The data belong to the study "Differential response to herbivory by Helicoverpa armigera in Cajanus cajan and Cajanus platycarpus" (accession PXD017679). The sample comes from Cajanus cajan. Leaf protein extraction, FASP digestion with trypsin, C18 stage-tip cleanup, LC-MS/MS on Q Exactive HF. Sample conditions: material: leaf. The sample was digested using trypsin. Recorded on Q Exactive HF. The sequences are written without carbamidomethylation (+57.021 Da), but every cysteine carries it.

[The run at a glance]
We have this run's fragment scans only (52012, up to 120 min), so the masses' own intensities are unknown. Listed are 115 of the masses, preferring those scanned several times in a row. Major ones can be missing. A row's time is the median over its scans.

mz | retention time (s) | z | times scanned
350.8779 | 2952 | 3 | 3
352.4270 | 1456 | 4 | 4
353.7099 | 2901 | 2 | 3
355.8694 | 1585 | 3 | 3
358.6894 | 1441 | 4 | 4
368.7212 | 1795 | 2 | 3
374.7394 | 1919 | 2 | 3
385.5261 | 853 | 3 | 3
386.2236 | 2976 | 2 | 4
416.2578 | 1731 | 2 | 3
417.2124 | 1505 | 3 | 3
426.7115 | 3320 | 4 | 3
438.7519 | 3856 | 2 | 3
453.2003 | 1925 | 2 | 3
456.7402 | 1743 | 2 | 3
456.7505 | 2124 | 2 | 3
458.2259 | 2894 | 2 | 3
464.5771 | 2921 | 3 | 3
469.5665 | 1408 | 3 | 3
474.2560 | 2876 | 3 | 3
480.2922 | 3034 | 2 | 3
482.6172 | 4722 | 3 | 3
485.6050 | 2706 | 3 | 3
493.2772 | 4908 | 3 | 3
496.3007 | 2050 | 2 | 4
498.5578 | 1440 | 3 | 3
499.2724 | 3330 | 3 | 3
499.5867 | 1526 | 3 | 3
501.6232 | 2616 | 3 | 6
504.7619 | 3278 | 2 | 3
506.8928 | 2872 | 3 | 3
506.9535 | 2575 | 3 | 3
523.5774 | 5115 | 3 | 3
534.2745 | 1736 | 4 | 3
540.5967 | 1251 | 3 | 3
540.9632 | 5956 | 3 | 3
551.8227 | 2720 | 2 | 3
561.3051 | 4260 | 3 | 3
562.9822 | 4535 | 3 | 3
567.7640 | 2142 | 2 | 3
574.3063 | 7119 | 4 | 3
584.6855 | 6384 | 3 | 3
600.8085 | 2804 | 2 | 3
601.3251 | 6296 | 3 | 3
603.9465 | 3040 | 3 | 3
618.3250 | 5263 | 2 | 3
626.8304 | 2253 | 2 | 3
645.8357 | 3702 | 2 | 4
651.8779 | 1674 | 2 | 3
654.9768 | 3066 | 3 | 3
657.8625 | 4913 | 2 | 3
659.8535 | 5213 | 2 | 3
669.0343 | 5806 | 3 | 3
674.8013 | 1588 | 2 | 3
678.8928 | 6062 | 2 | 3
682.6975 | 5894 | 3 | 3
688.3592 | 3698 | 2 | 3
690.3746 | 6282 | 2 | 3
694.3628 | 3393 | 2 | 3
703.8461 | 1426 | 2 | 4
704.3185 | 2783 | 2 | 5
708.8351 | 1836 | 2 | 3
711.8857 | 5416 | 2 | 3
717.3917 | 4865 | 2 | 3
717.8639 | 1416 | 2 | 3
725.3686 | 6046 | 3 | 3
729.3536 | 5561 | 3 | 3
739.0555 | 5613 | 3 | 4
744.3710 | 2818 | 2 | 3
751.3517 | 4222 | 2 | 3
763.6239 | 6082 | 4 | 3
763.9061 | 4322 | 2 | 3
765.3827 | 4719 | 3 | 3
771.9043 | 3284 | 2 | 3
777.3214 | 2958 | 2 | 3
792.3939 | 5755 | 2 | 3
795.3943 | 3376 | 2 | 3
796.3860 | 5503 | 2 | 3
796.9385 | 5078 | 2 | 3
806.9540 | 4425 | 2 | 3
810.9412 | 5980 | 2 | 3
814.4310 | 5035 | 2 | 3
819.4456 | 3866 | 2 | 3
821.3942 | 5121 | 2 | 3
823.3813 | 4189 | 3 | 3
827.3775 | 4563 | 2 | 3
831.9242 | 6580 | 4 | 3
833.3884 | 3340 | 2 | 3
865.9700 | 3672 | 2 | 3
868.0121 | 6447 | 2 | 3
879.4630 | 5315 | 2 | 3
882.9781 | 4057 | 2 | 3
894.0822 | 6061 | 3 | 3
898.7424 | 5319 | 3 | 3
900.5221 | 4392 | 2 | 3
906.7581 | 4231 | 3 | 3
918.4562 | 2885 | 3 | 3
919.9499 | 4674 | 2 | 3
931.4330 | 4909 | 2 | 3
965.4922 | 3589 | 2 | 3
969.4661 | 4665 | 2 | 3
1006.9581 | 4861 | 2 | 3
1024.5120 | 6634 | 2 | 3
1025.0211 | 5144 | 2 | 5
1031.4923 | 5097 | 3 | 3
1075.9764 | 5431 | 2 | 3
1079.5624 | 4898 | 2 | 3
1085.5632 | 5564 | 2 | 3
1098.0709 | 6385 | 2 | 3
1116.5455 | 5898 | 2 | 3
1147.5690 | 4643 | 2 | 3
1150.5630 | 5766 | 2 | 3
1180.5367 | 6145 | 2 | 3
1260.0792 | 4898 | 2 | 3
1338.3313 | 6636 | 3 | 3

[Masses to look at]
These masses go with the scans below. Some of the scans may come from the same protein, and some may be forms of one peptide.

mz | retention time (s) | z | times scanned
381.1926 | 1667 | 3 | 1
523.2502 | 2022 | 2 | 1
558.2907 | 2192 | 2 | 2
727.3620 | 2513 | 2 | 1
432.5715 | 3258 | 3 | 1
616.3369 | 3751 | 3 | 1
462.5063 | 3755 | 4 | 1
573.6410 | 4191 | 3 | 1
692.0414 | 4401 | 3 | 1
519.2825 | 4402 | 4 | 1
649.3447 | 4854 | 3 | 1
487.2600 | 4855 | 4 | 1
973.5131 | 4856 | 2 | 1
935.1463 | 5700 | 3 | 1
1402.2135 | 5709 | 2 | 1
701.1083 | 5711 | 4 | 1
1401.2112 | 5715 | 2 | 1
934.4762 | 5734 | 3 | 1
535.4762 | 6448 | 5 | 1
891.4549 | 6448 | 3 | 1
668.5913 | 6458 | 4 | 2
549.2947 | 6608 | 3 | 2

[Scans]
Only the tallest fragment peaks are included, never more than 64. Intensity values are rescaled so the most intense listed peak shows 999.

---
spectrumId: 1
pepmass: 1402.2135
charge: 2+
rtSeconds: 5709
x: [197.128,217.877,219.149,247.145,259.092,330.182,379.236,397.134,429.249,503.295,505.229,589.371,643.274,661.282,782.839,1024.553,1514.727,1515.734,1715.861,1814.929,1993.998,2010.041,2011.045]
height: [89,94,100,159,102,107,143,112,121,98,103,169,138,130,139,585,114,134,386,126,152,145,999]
Peak identities:
589.371  y5
1024.553  y9
1514.727  y13
2010.041  y18
247.145  b2
505.229  b4
661.282  b6-H2O
219.149  a2
1515.734  y13 iso1
2011.045  y18 iso1
Match: FVEESSIPVVTVFNNDPSNHPFVVK isolated at M+2
Confidence: very likely, 85%
Not ruled out: none

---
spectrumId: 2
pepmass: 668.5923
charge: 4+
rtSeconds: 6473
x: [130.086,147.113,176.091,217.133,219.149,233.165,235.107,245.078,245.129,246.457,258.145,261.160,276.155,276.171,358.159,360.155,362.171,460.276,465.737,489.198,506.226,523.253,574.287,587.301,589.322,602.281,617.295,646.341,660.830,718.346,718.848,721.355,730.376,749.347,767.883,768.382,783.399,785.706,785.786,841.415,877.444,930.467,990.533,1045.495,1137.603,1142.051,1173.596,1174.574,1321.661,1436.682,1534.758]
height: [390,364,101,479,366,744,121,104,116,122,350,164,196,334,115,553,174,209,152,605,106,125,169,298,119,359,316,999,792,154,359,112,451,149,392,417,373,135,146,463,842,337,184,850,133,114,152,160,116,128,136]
Peak identities:
147.113  y1
276.155  y2
460.276  y4
589.322  y5
646.341  y6
783.399  y7
930.467  y8
465.737  y8++
1045.495  y9
523.253  y9++
1173.596  y10
587.301  y10++
660.830  y11++
718.346  y12++
1534.758  y13
767.883  y13++
841.415  y14++
261.160  b2
877.444  b7
990.533  b8
1137.603  b9
1142.051  b19++
130.086  y1-NH3
258.145  y2-H2O
233.165  a2
217.133  internal PF-CO
245.078  internal DE
245.129  internal PF
276.171  internal FK
358.159  internal DEL
360.155  internal PFD
362.171  internal FVD
489.198  internal PFDE
506.226  internal DFKD
602.281  internal PFDEL
749.347  internal PFDELF
768.382  y13++ iso1
Match: LFKPFDELFVDFKDFHGEALEK
Confidence: near certain, 99%
Not ruled out: none

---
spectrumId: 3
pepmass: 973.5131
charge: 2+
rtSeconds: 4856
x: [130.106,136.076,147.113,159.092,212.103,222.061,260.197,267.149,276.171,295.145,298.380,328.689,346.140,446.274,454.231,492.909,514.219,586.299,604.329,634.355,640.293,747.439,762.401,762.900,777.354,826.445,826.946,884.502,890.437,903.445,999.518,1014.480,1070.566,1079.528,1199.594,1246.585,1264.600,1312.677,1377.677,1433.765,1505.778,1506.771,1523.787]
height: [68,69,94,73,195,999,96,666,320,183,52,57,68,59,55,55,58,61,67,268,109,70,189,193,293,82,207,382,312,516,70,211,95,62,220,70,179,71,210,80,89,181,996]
Peak identities:
147.113  y1
260.197  y2
446.274  y3
634.355  y5
747.439  y6
884.502  y7
999.518  y8
1070.566  y9
1523.787  y13
762.401  y13++
826.445  y14++
295.145  b2
1199.594  b10
1312.677  b11
1505.778  y13-H2O
1506.771  y13-NH3
267.149  a2
212.103  internal PN
276.171  internal FK
454.231  internal PNLE
640.293  internal PNLEAD
159.092  Imm-W
762.900  y13++ iso1
Match: FFKPNLEADHISTWLK
Confidence: near certain, 99%
Not ruled out: none

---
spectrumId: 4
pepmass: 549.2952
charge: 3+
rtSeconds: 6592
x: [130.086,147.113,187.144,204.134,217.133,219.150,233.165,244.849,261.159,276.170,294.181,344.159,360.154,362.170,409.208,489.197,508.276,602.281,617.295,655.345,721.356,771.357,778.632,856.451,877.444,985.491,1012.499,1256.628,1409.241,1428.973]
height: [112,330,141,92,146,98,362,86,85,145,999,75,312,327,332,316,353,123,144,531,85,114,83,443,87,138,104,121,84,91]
Peak identities:
147.113  y1
294.181  y2
409.208  y3
508.276  y4
655.345  y5
1012.499  y8
1256.628  y10
261.159  b2
877.444  b7
130.086  y1-NH3
276.170  y2-H2O
233.165  a2
360.154  internal PFD
362.170  internal FVD
489.197  internal PFDE
602.281  internal PFDEL
Match: LFKPFDELFVDFK isolated at M+1
Confidence: near certain, 99%
Not ruled out: none

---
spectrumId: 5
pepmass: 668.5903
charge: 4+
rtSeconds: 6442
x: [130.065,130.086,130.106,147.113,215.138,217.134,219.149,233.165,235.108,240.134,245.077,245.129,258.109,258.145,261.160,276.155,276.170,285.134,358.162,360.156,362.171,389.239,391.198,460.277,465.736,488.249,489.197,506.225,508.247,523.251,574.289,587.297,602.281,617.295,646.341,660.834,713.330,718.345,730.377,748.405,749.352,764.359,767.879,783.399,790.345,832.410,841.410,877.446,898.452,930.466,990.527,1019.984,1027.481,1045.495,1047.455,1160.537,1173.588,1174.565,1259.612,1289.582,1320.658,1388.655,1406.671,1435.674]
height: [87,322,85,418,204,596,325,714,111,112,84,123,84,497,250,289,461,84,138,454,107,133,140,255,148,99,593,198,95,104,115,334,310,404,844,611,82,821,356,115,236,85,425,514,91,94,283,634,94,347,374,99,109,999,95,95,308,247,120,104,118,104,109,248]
Same precursor as scan 2. The peaks in common include that scan's y9, y9++, y10, y10++, y11++, y12++, y13++ and y14++.
Peak identities:
147.113  y1
276.155  y2
389.239  y3
460.277  y4
646.341  y6
783.399  y7
930.466  y8
465.736  y8++
1045.495  y9
523.251  y9++
1173.588  y10
587.297  y10++
1320.658  y11
660.834  y11++
1435.674  y12
718.345  y12++
767.879  y13++
841.410  y14++
1019.984  y17++
261.160  b2
748.405  b6
877.446  b7
990.527  b8
130.086  y1-NH3
258.145  y2-H2O
1027.481  y9-H2O
832.410  y14-H2O++
233.165  a2
217.134  internal PF-CO
245.077  internal DE
245.129  internal PF
258.109  internal GEA
276.170  internal FK
285.134  internal FH
358.162  internal DEL
360.156  internal PFD
362.171  internal FVD
391.198  internal DFK
488.249  internal KPFD
489.197  internal PFDE
506.225  internal DFKD
602.281  internal PFDEL
749.352  internal PFDELF
Match: LFKPFDELFVDFKDFHGEALEK
Confidence: near certain, 99%
Not ruled out: none

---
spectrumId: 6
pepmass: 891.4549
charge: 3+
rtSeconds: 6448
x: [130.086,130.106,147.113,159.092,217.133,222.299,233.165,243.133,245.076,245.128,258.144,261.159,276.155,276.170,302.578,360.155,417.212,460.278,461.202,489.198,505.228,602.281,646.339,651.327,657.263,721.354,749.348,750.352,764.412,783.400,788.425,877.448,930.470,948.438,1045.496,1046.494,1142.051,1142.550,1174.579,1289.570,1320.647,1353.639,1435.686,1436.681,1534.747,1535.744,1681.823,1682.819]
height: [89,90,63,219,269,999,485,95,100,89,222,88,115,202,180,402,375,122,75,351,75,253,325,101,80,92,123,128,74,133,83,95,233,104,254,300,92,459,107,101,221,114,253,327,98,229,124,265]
Peak identities:
147.113  y1
276.155  y2
460.278  y4
646.339  y6
783.400  y7
930.470  y8
1045.496  y9
1320.647  y11
1435.686  y12
1534.747  y13
1681.823  y14
261.159  b2
877.448  b7
1142.051  b19++
130.086  y1-NH3
258.144  y2-H2O
233.165  a2
360.155  internal PFD
489.198  internal PFDE
505.228  internal FDEL
602.281  internal PFDEL
749.348  internal PFDELF
750.352  internal PFDELF iso1
1046.494  y9 iso1
1142.550  b19++ iso1
1436.681  y12 iso1
1535.744  y13 iso1
1682.819  y14 iso1
Match: LFKPFDELFVDFKDFHGEALEK isolated at M+1
Confidence: near certain, 99%
Not ruled out: none

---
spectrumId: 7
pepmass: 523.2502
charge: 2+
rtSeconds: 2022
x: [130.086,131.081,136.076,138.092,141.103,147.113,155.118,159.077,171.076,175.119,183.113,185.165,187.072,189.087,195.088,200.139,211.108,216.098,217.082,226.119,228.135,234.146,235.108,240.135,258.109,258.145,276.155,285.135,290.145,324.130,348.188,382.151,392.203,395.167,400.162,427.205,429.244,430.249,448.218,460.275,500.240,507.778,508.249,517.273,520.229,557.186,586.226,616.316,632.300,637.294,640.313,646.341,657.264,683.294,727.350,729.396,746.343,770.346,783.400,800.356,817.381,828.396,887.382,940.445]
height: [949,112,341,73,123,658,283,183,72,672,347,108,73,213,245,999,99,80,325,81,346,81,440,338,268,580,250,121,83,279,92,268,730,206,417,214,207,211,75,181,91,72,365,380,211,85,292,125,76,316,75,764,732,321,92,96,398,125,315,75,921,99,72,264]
Compared with scan 5, the neutral mass is about 1625.85 Da lighter. Recurring here: scan 5's y1, y2, y4, y6 and y7.
Peak identities:
147.113  y1
276.155  y2
460.275  y4
646.341  y6
783.400  y7
392.203  y7++
400.162  b3
586.226  b5
657.264  b6
770.346  b7
130.086  y1-NH3
258.145  y2-H2O
382.151  b3-H2O
235.108  a2
258.109  internal GEA
324.130  internal HGE
395.167  internal HGEA
Match: DFHGEALEK
Confidence: very likely, 90%
Not ruled out: none

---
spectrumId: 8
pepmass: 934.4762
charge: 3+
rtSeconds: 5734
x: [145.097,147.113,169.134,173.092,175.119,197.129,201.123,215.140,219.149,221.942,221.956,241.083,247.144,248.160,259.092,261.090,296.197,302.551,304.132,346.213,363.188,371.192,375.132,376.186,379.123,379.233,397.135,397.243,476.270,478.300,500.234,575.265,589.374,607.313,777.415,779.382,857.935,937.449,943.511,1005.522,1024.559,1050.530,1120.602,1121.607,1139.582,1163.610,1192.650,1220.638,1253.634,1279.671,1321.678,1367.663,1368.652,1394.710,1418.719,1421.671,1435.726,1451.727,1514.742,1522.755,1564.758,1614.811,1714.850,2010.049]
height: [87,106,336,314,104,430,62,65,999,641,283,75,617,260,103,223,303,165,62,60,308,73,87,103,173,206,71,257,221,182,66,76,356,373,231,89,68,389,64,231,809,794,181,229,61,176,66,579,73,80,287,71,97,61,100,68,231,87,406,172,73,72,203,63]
Peak identities:
147.113  y1
589.374  y5
1024.559  y9
1139.582  y10
1253.634  y11
1367.663  y12
1514.742  y13
1714.850  y15
857.935  y15++
2010.049  y18
1005.522  y18++
247.144  b2
376.186  b3
219.149  a2
296.197  internal PVV
346.213  internal FVV
397.243  internal SIPV
Match: FVEESSIPVVTVFNNDPSNHPFVVK
Confidence: very likely, 90%
Not ruled out: none

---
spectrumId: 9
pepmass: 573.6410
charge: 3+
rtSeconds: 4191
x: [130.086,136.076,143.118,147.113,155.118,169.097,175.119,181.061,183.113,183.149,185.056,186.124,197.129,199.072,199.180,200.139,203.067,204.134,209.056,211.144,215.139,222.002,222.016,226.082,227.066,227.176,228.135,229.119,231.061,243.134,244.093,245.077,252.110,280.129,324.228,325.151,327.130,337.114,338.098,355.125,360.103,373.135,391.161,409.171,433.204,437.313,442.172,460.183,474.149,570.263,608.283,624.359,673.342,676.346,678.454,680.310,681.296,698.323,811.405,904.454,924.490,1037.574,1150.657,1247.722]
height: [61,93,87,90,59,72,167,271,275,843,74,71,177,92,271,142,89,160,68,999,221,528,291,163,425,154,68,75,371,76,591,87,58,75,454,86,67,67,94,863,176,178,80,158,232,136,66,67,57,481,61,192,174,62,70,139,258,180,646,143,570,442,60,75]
Peak identities:
147.113  y1
204.134  y2
433.204  y4
570.263  y5
698.323  y6
811.405  y7
924.490  y8
1037.574  y9
1150.657  y10
1247.722  y11
624.359  y11++
245.077  b2
373.135  b3
130.086  y1-NH3
186.124  y2-H2O
680.310  y6-H2O
681.296  y6-NH3
227.066  b2-H2O
355.125  b3-H2O
324.228  internal PLI
437.313  internal PLII
678.454  internal PLIIIQ
Match: EDQVPLIIIQHNDGK
Confidence: near certain, 99%
Not ruled out: none

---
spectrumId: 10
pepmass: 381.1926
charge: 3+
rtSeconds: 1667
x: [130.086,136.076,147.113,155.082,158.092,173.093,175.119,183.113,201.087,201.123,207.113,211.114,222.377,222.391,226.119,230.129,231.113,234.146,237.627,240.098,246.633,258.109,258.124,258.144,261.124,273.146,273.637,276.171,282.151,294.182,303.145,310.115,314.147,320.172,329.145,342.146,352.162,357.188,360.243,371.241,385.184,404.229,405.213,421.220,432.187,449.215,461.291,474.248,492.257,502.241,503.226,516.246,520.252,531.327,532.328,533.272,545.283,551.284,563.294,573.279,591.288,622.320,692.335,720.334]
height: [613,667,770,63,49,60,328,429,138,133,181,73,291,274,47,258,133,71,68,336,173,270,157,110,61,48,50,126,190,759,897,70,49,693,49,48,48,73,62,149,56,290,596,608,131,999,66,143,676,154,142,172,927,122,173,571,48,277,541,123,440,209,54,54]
Peak identities:
147.113  y1
294.182  y2
551.284  y4
622.320  y5
320.172  b2
449.215  b3
520.252  b4
591.288  b5
720.334  b6
130.086  y1-NH3
276.171  y2-H2O
404.229  y3-H2O
405.213  y3-NH3
533.272  y4-H2O
303.145  b2-NH3
432.187  b3-NH3
502.241  b4-H2O
503.226  b4-NH3
573.279  b5-H2O
421.220  a3
492.257  a4
563.294  a5
692.335  a6
173.093  internal EA-CO
201.087  internal EA
240.098  internal EQ-H2O
258.109  internal EQ
329.145  internal AEQ
357.188  internal REA
136.076  Imm-Y
Match: YREAAEQFK
Confidence: near certain, 99%
Not ruled out: none

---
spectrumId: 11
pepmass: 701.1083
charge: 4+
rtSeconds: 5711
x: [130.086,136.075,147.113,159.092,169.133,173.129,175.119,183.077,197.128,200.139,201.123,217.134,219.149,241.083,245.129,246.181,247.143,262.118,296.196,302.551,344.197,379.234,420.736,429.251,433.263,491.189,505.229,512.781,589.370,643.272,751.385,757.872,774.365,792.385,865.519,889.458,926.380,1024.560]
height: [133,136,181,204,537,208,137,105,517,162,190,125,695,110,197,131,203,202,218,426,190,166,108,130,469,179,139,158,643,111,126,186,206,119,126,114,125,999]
The same neutral mass as scan 8, in a different charge state and at about the same time. Shared peaks include scan 8's b2, y1, y5 and y9.
Peak identities:
147.113  y1
246.181  y2
173.129  y3++
589.370  y5
420.736  y7++
1024.560  y9
512.781  y9++
757.872  y13++
247.143  b2
505.229  b4
130.086  y1-NH3
774.365  b7-H2O
219.149  a2
169.133  internal PV-CO
197.128  internal PV
201.123  internal SI
217.134  internal PF-CO
245.129  internal PF
262.118  internal FN
296.196  internal PVV
344.197  internal PFV
491.189  internal FNND
Match: FVEESSIPVVTVFNNDPSNHPFVVK
Confidence: very likely, 90%
Not ruled out: none

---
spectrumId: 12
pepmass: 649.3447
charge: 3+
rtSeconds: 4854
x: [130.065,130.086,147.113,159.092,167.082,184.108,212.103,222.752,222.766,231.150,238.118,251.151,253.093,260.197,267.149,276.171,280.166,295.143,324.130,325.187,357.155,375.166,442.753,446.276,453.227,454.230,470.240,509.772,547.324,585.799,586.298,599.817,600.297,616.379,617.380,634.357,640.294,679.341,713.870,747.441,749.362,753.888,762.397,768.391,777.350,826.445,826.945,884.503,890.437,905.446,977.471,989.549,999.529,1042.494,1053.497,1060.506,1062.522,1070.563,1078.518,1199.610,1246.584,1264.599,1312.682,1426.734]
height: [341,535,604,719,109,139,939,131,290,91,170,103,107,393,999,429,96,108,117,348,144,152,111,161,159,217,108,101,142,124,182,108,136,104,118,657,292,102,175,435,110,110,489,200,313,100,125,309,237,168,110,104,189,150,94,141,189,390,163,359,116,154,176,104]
The same neutral mass as scan 3, in a different charge state and at about the same time. The peaks in common include that scan's y3, y5, y6, y7, y8, y9, y13++ and y14++.
Peak identities:
147.113  y1
260.197  y2
446.276  y3
547.324  y4
634.357  y5
747.441  y6
884.503  y7
442.753  y7++
999.529  y8
1070.563  y9
1199.610  y10
1426.734  y12
713.870  y12++
762.397  y13++
826.445  y14++
295.143  b2
1062.522  b9
600.297  b10++
130.086  y1-NH3
753.888  y13-NH3++
267.149  a2
184.108  internal PN-CO
212.103  internal PN
251.151  internal HI
253.093  internal DH
276.171  internal FK
324.130  internal ADH
325.187  internal PNL
357.155  internal STW-H2O
375.166  internal STW
454.230  internal PNLE
640.294  internal PNLEAD
159.092  Imm-W
826.945  y14++ iso1
Match: FFKPNLEADHISTWLK
Confidence: near certain, 99%
Not ruled out: none

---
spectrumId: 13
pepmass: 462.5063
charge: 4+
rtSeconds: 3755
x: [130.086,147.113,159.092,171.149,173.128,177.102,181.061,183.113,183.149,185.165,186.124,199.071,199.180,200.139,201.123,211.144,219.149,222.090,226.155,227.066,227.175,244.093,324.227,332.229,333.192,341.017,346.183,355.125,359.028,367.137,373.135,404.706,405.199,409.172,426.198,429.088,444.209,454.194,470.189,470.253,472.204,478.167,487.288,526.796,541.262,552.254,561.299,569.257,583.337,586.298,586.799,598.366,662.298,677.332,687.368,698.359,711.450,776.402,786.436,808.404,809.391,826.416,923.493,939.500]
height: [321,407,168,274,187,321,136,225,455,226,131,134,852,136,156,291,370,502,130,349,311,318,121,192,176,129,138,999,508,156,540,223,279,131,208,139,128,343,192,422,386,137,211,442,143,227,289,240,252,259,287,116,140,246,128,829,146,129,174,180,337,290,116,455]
Compared with scan 9, the neutral mass is about 128.09 Da heavier. Shared peaks include that scan's b3 and y1. Shifted by that mass: scan 9's y2 to 332.229 (y3 here), y4 to 561.299 (y5 here), y5 to 698.359 (y6 here), y6 to 826.416 (y7 here), y7 to 939.500 (y8 here).
Peak identities:
147.113  y1
332.229  y3
561.299  y5
698.359  y6
826.416  y7
939.500  y8
470.253  y8++
526.796  y9++
583.337  y10++
373.135  b3
472.204  b4
569.257  b5
130.086  y1-NH3
808.404  y7-H2O
809.391  y7-NH3
404.706  y7-H2O++
405.199  y7-NH3++
227.066  b2-H2O
355.125  b3-H2O
454.194  b4-H2O
444.209  a4
541.262  a5
183.149  internal PL-CO
186.124  internal GK
199.180  internal LI-CO
211.144  internal PL
227.175  internal LI
244.093  internal DQ
324.227  internal PLI
367.137  internal HND
Match: EDQVPLIIIQHNDGKK
Confidence: near certain, 99%
Not ruled out: none

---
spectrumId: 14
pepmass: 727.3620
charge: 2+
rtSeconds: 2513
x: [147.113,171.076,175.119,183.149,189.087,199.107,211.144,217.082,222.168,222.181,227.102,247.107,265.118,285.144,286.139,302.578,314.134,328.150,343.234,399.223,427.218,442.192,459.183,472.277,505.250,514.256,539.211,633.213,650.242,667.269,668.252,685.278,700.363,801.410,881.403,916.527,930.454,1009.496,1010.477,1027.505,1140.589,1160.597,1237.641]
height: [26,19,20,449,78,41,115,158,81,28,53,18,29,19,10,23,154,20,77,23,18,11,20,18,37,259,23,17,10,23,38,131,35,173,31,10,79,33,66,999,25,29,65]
Peak identities:
147.113  y1
343.234  y3
472.277  y4
700.363  y6
801.410  y7
930.454  y8
1027.505  y9
514.256  y9++
1140.589  y10
1237.641  y11
217.082  b2
314.134  b3
427.218  b4
1009.496  y9-H2O
1010.477  y9-NH3
505.250  y9-H2O++
189.087  a2
286.139  a3
399.223  a4
183.149  internal PI-CO
199.107  internal EP-CO
211.144  internal PI
227.102  internal EP
328.150  internal PET
442.192  internal PETN
459.183  internal ETNN
685.278  internal PETNNE
Match: SEPIPETNNEPVK
Confidence: near certain, 99%
Not ruled out: none

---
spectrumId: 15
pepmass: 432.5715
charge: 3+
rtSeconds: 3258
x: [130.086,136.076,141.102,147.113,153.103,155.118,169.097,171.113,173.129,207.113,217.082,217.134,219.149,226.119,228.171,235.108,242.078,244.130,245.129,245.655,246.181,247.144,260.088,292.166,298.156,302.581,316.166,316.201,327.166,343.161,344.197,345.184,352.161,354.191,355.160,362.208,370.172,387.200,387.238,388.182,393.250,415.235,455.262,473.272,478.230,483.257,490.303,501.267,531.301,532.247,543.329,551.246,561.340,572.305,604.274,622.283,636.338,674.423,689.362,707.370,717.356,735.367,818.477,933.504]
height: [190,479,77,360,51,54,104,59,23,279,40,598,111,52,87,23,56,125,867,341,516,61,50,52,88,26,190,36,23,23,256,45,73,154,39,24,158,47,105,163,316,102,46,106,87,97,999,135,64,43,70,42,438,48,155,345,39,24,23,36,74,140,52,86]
Peak identities:
147.113  y1
246.181  y2
393.250  y3
490.303  y4
245.655  y4++
561.340  y5
674.423  y6
818.477  y8
933.504  y9
531.301  y10++
235.108  b2
478.230  b4
622.283  b6
735.367  b7
130.086  y1-NH3
228.171  y2-H2O
473.272  y4-NH3
604.274  b6-H2O
717.356  b7-H2O
207.113  a2
707.370  a7
141.102  internal AP-CO
169.097  internal AP
217.134  internal PF-CO
219.149  internal FV-CO
242.078  internal DGS-H2O
244.130  internal KD
245.129  internal PF
247.144  internal FV
260.088  internal DGS
292.166  internal YK
316.166  internal APF
344.197  internal PFV
388.182  internal KDGS
415.235  internal APFV
136.076  Imm-Y
Match: AYKDGSIAPFVK
Confidence: near certain, 99%
Not ruled out: none

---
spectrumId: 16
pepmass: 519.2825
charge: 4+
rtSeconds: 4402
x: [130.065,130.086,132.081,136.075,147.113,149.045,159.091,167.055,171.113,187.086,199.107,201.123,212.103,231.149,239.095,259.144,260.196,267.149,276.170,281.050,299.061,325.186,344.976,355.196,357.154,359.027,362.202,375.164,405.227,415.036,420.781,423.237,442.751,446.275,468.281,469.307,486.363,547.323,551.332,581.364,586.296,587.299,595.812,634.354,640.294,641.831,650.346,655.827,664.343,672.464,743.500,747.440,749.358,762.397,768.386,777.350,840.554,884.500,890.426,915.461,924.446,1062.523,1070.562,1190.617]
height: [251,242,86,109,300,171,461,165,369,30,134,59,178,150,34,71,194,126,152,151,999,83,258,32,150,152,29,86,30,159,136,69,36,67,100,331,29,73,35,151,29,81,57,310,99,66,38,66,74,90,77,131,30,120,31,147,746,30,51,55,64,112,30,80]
Relative to scan 12, the neutral mass is about 128.09 Da heavier. Recurring here: that scan's y3, y4, y5, y6, y7, y7++, y9 and y13++. Moved by the same mass, divided by the ion's charge: scan 12's b2 to 423.237 (b3 here), b9 to 1190.617 (b10 here), b10++ to 664.343 (b11++ here).
Peak identities:
147.113  y1
260.196  y2
446.275  y3
547.323  y4
634.354  y5
747.440  y6
884.500  y7
442.751  y7++
1070.562  y9
762.397  y13++
276.170  b2
423.237  b3
551.332  b4
1190.617  b10
595.812  b10++
664.343  b11++
130.086  y1-NH3
259.144  b2-NH3
405.227  b3-H2O
587.299  b10-NH3++
655.827  b11-NH3++
325.186  internal PNL
357.154  internal STW-H2O
375.164  internal STW
640.294  internal PNLEAD
159.091  Imm-W
Match: KFFKPNLEADHISTWLK
Confidence: near certain, 99%
Not ruled out: none
Probably mixed in: TPPASVLLLK [z=2] - b2 199.107, y4 486.363, y6 672.464, y7 743.500, y8 840.554

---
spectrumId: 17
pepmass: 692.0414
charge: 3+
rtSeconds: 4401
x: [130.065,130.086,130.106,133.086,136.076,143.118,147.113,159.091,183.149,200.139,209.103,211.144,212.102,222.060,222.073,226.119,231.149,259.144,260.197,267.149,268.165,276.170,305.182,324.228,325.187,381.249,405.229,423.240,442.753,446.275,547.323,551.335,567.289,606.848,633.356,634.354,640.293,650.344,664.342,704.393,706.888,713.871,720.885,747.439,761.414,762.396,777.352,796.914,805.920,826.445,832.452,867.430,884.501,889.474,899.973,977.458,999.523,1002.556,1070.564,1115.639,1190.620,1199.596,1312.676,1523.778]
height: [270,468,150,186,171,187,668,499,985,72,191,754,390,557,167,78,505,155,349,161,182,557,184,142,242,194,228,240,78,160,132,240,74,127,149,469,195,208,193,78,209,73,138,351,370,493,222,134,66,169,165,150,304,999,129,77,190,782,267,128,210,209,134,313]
Same neutral mass as scan 16, in a different charge state and at about the same time. Shared peaks include that scan's y3, y4, y5, y6, y7, y7++, y9 and y13++.
Peak identities:
147.113  y1
260.197  y2
446.275  y3
547.323  y4
634.354  y5
747.439  y6
884.501  y7
442.753  y7++
999.523  y8
1070.564  y9
1199.596  y10
1312.676  y11
713.871  y12++
1523.778  y13
762.396  y13++
826.445  y14++
899.973  y15++
276.170  b2
423.240  b3
551.335  b4
1190.620  b10
664.342  b11++
720.885  b12++
130.086  y1-NH3
259.144  b2-NH3
405.229  b3-H2O
805.920  b14-H2O++
212.102  internal PN
325.187  internal PNL
640.293  internal PNLEAD
159.091  Imm-W
Match: KFFKPNLEADHISTWLK
Confidence: near certain, 98%
Not ruled out: none

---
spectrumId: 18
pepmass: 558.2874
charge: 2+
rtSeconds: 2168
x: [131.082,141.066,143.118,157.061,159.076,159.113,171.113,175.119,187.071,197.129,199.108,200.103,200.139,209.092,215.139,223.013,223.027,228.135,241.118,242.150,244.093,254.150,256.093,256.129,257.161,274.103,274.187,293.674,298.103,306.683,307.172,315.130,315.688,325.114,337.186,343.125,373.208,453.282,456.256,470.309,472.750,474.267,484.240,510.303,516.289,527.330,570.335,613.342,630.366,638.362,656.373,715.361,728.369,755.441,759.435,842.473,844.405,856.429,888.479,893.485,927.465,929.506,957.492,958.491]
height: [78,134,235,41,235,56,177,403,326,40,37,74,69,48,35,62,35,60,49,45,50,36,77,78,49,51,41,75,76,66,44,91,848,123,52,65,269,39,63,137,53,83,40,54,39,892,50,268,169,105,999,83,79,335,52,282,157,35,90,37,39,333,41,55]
Peak identities:
175.119  y1
274.187  y2
470.309  y4
527.330  y5
656.373  y6
755.441  y7
842.473  y8
929.506  y9
187.071  b2
274.103  b3
257.161  y2-NH3
453.282  y4-NH3
510.303  y5-NH3
638.362  y6-H2O
456.256  y9-H2O++
256.093  b3-H2O
343.125  b4-H2O
159.076  a2
197.129  internal PV
254.150  internal GPV
Match: GESSVEGPVVR
Confidence: near certain, 99%
Not ruled out: none

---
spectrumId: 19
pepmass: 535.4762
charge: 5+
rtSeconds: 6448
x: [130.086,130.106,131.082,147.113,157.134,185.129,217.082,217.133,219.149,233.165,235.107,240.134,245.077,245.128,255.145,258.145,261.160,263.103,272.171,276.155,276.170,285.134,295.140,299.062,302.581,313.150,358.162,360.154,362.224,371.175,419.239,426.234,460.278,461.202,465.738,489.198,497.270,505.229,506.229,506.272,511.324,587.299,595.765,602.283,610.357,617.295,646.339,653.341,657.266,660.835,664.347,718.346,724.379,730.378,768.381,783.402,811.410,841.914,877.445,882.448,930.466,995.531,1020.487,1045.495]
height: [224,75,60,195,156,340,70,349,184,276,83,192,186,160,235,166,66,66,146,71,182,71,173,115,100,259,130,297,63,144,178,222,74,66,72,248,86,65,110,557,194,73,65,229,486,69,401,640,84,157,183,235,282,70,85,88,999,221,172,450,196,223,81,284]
Peak identities:
147.113  y1
276.155  y2
460.278  y4
646.339  y6
783.402  y7
930.466  y8
465.738  y8++
1045.495  y9
587.299  y10++
660.835  y11++
718.346  y12++
261.160  b2
877.445  b7
130.086  y1-NH3
258.145  y2-H2O
233.165  a2
358.162  internal DEL
360.154  internal PFD
489.198  internal PFDE
505.229  internal FDEL
602.283  internal PFDEL
506.229  internal FDEL iso1
Match: LFKPFDELFVDFKDFHGEALEK isolated at M+2
Confidence: near certain, 99%
Not ruled out: none

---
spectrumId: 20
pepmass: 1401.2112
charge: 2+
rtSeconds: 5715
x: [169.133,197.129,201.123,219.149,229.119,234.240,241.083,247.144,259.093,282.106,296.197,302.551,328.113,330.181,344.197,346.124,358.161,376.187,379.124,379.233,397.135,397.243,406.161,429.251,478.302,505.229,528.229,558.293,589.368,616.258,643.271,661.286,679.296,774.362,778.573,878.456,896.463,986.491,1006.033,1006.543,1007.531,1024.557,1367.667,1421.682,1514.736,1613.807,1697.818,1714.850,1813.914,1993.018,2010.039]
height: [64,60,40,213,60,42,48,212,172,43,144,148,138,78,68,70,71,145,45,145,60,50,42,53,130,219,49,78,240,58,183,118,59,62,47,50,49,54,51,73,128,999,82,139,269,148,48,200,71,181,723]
Same neutral mass as scan 8, at another charge and at about the same time. Recurring here: that scan's b2, b3, y5, y9, y12, y13, y15 and y18.
Peak identities:
589.368  y5
1024.557  y9
1367.667  y12
1514.736  y13
1613.807  y14
1714.850  y15
1813.914  y16
2010.039  y18
247.144  b2
376.187  b3
505.229  b4
679.296  b6
1006.543  y9-H2O
1007.531  y9-NH3
1697.818  y15-NH3
1993.018  y18-NH3
661.286  b6-H2O
774.362  b7-H2O
219.149  a2
169.133  internal PV-CO
197.129  internal PV
201.123  internal SI
229.119  internal VE
241.083  internal EE-H2O
259.093  internal EE
296.197  internal PVV
328.113  internal EES-H2O
344.197  internal PFV
346.124  internal EES
358.161  internal VEE
397.243  internal SIPV
Match: FVEESSIPVVTVFNNDPSNHPFVVK
Confidence: near certain, 99%
Not ruled out: none

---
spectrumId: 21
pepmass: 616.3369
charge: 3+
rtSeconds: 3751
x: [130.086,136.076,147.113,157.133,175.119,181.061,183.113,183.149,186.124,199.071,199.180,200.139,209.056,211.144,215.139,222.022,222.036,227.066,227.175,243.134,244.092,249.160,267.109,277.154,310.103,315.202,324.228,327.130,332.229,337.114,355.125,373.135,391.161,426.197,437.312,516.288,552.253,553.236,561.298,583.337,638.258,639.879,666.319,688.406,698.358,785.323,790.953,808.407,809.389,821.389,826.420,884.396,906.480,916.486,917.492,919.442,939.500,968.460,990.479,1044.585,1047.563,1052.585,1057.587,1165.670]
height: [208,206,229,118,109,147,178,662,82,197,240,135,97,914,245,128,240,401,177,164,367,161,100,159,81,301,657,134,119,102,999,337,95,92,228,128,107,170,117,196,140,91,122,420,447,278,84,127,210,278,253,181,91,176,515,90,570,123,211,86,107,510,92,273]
Same neutral mass as scan 13, at another charge and at about the same time. Shared peaks include that scan's b3, y1, y3, y5, y6, y7, y8 and y10++.
Peak identities:
147.113  y1
332.229  y3
561.298  y5
698.358  y6
826.420  y7
939.500  y8
1052.585  y9
1165.670  y10
583.337  y10++
639.879  y11++
688.406  y12++
373.135  b3
130.086  y1-NH3
315.202  y3-NH3
808.407  y7-H2O
809.389  y7-NH3
227.066  b2-H2O
355.125  b3-H2O
324.228  internal PLI
437.312  internal PLII
Match: EDQVPLIIIQHNDGKK
Confidence: near certain, 99%
Not ruled out: none

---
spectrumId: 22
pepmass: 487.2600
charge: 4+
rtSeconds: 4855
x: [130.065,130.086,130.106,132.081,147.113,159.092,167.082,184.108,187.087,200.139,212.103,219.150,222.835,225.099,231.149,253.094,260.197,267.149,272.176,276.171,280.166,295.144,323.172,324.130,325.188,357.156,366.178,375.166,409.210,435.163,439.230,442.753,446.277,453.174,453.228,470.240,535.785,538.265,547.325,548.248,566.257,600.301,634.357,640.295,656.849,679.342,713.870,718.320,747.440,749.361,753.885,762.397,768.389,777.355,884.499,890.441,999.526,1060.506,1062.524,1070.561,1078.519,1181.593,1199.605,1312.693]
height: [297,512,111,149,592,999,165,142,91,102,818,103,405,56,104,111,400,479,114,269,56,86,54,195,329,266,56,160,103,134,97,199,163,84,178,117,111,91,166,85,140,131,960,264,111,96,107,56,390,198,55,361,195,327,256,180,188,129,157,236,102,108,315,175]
The same neutral mass as scan 3, at another charge and at about the same time. Shared peaks include scan 3's y2, y3, y5, y6, y7, y8, y9 and y13++.
Peak identities:
147.113  y1
260.197  y2
446.277  y3
547.325  y4
634.357  y5
747.440  y6
884.499  y7
442.753  y7++
999.526  y8
1070.561  y9
535.785  y9++
713.870  y12++
762.397  y13++
295.144  b2
1062.524  b9
600.301  b10++
130.086  y1-NH3
753.885  y13-NH3++
267.149  a2
184.108  internal PN-CO
212.103  internal PN
225.099  internal DH-CO
253.094  internal DH
276.171  internal FK
324.130  internal ADH
325.188  internal PNL
357.156  internal STW-H2O
366.178  internal DHI
375.166  internal STW
439.230  internal HIST
453.174  internal EADH
640.295  internal PNLEAD
159.092  Imm-W
Match: FFKPNLEADHISTWLK
Confidence: near certain, 99%
Not ruled out: none

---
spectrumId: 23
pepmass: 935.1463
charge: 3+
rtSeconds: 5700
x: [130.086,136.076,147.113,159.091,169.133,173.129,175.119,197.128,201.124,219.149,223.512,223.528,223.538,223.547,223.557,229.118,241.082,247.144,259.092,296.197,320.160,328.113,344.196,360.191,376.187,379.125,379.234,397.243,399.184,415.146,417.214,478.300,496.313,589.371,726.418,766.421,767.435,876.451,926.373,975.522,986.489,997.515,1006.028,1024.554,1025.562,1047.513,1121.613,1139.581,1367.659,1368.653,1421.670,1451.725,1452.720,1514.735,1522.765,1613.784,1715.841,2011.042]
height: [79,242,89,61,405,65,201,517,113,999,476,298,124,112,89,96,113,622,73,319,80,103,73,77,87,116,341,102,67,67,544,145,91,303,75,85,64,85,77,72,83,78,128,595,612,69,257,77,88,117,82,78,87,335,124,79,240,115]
Peak identities:
147.113  y1
173.129  y3++
589.371  y5
726.418  y6
1024.554  y9
1139.581  y10
1367.659  y12
1514.735  y13
1613.784  y14
247.144  b2
376.187  b3
130.086  y1-NH3
219.149  a2
296.197  internal PVV
344.196  internal PFV
397.243  internal SIPV
496.313  internal PVVTV
1025.562  y9 iso1
1368.653  y12 iso1
Match: FVEESSIPVVTVFNNDPSNHPFVVK isolated at M+2
Confidence: very likely, 85%
Not ruled out: none

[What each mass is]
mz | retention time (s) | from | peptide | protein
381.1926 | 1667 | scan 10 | YREAAEQFK | Protein disulfide-isomerase (A0A151SQ13)
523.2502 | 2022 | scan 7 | DFHGEALEK | Protein disulfide-isomerase (A0A151SQ13)
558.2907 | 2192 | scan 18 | GESSVEGPVVR | Protein disulfide-isomerase (A0A151SQ13)
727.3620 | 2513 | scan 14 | SEPIPETNNEPVK | Protein disulfide-isomerase (A0A151SQ13)
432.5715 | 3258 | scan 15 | AYKDGSIAPFVK | Protein disulfide-isomerase (A0A151SQ13)
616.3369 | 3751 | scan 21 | EDQVPLIIIQHNDGKK | Protein disulfide-isomerase (A0A151SQ13)
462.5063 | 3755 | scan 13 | EDQVPLIIIQHNDGKK | Protein disulfide-isomerase (A0A151SQ13)
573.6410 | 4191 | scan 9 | EDQVPLIIIQHNDGK | Protein disulfide-isomerase (A0A151SQ13)
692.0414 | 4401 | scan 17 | KFFKPNLEADHISTWLK | Protein disulfide-isomerase (A0A151SQ13)
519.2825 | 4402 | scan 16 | KFFKPNLEADHISTWLK | Protein disulfide-isomerase (A0A151SQ13)
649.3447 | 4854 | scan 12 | FFKPNLEADHISTWLK | Protein disulfide-isomerase (A0A151SQ13)
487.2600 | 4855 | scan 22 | FFKPNLEADHISTWLK | Protein disulfide-isomerase (A0A151SQ13)
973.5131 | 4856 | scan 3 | FFKPNLEADHISTWLK | Protein disulfide-isomerase (A0A151SQ13)
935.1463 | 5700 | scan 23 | FVEESSIPVVTVFNNDPSNHPFVVK isolated at M+2 | Protein disulfide-isomerase (A0A151SQ13)
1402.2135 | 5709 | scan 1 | FVEESSIPVVTVFNNDPSNHPFVVK isolated at M+2 | Protein disulfide-isomerase (A0A151SQ13)
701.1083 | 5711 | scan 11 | FVEESSIPVVTVFNNDPSNHPFVVK | Protein disulfide-isomerase (A0A151SQ13)
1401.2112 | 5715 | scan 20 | FVEESSIPVVTVFNNDPSNHPFVVK | Protein disulfide-isomerase (A0A151SQ13)
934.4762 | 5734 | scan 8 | FVEESSIPVVTVFNNDPSNHPFVVK | Protein disulfide-isomerase (A0A151SQ13)
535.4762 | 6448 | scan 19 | LFKPFDELFVDFKDFHGEALEK isolated at M+2 | Protein disulfide-isomerase (A0A151SQ13)
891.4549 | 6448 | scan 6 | LFKPFDELFVDFKDFHGEALEK isolated at M+1 | Protein disulfide-isomerase (A0A151SQ13)
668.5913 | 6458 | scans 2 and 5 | LFKPFDELFVDFKDFHGEALEK | Protein disulfide-isomerase (A0A151SQ13)
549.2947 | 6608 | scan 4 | LFKPFDELFVDFK isolated at M+1 | Protein disulfide-isomerase (A0A151SQ13)

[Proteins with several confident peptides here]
- Scans 1, 2, 3, 4, 5, 6, 7, 8, 9, 10, 11, 12, 13, 14, 15, 16, 17, 18, 19, 20, 21, 22 and 23: 12 peptides of Protein disulfide-isomerase (KK1_003181, A0A151SQ13). These scans cover residues 220-277, 304-312 and 337-393 of its 520 residues.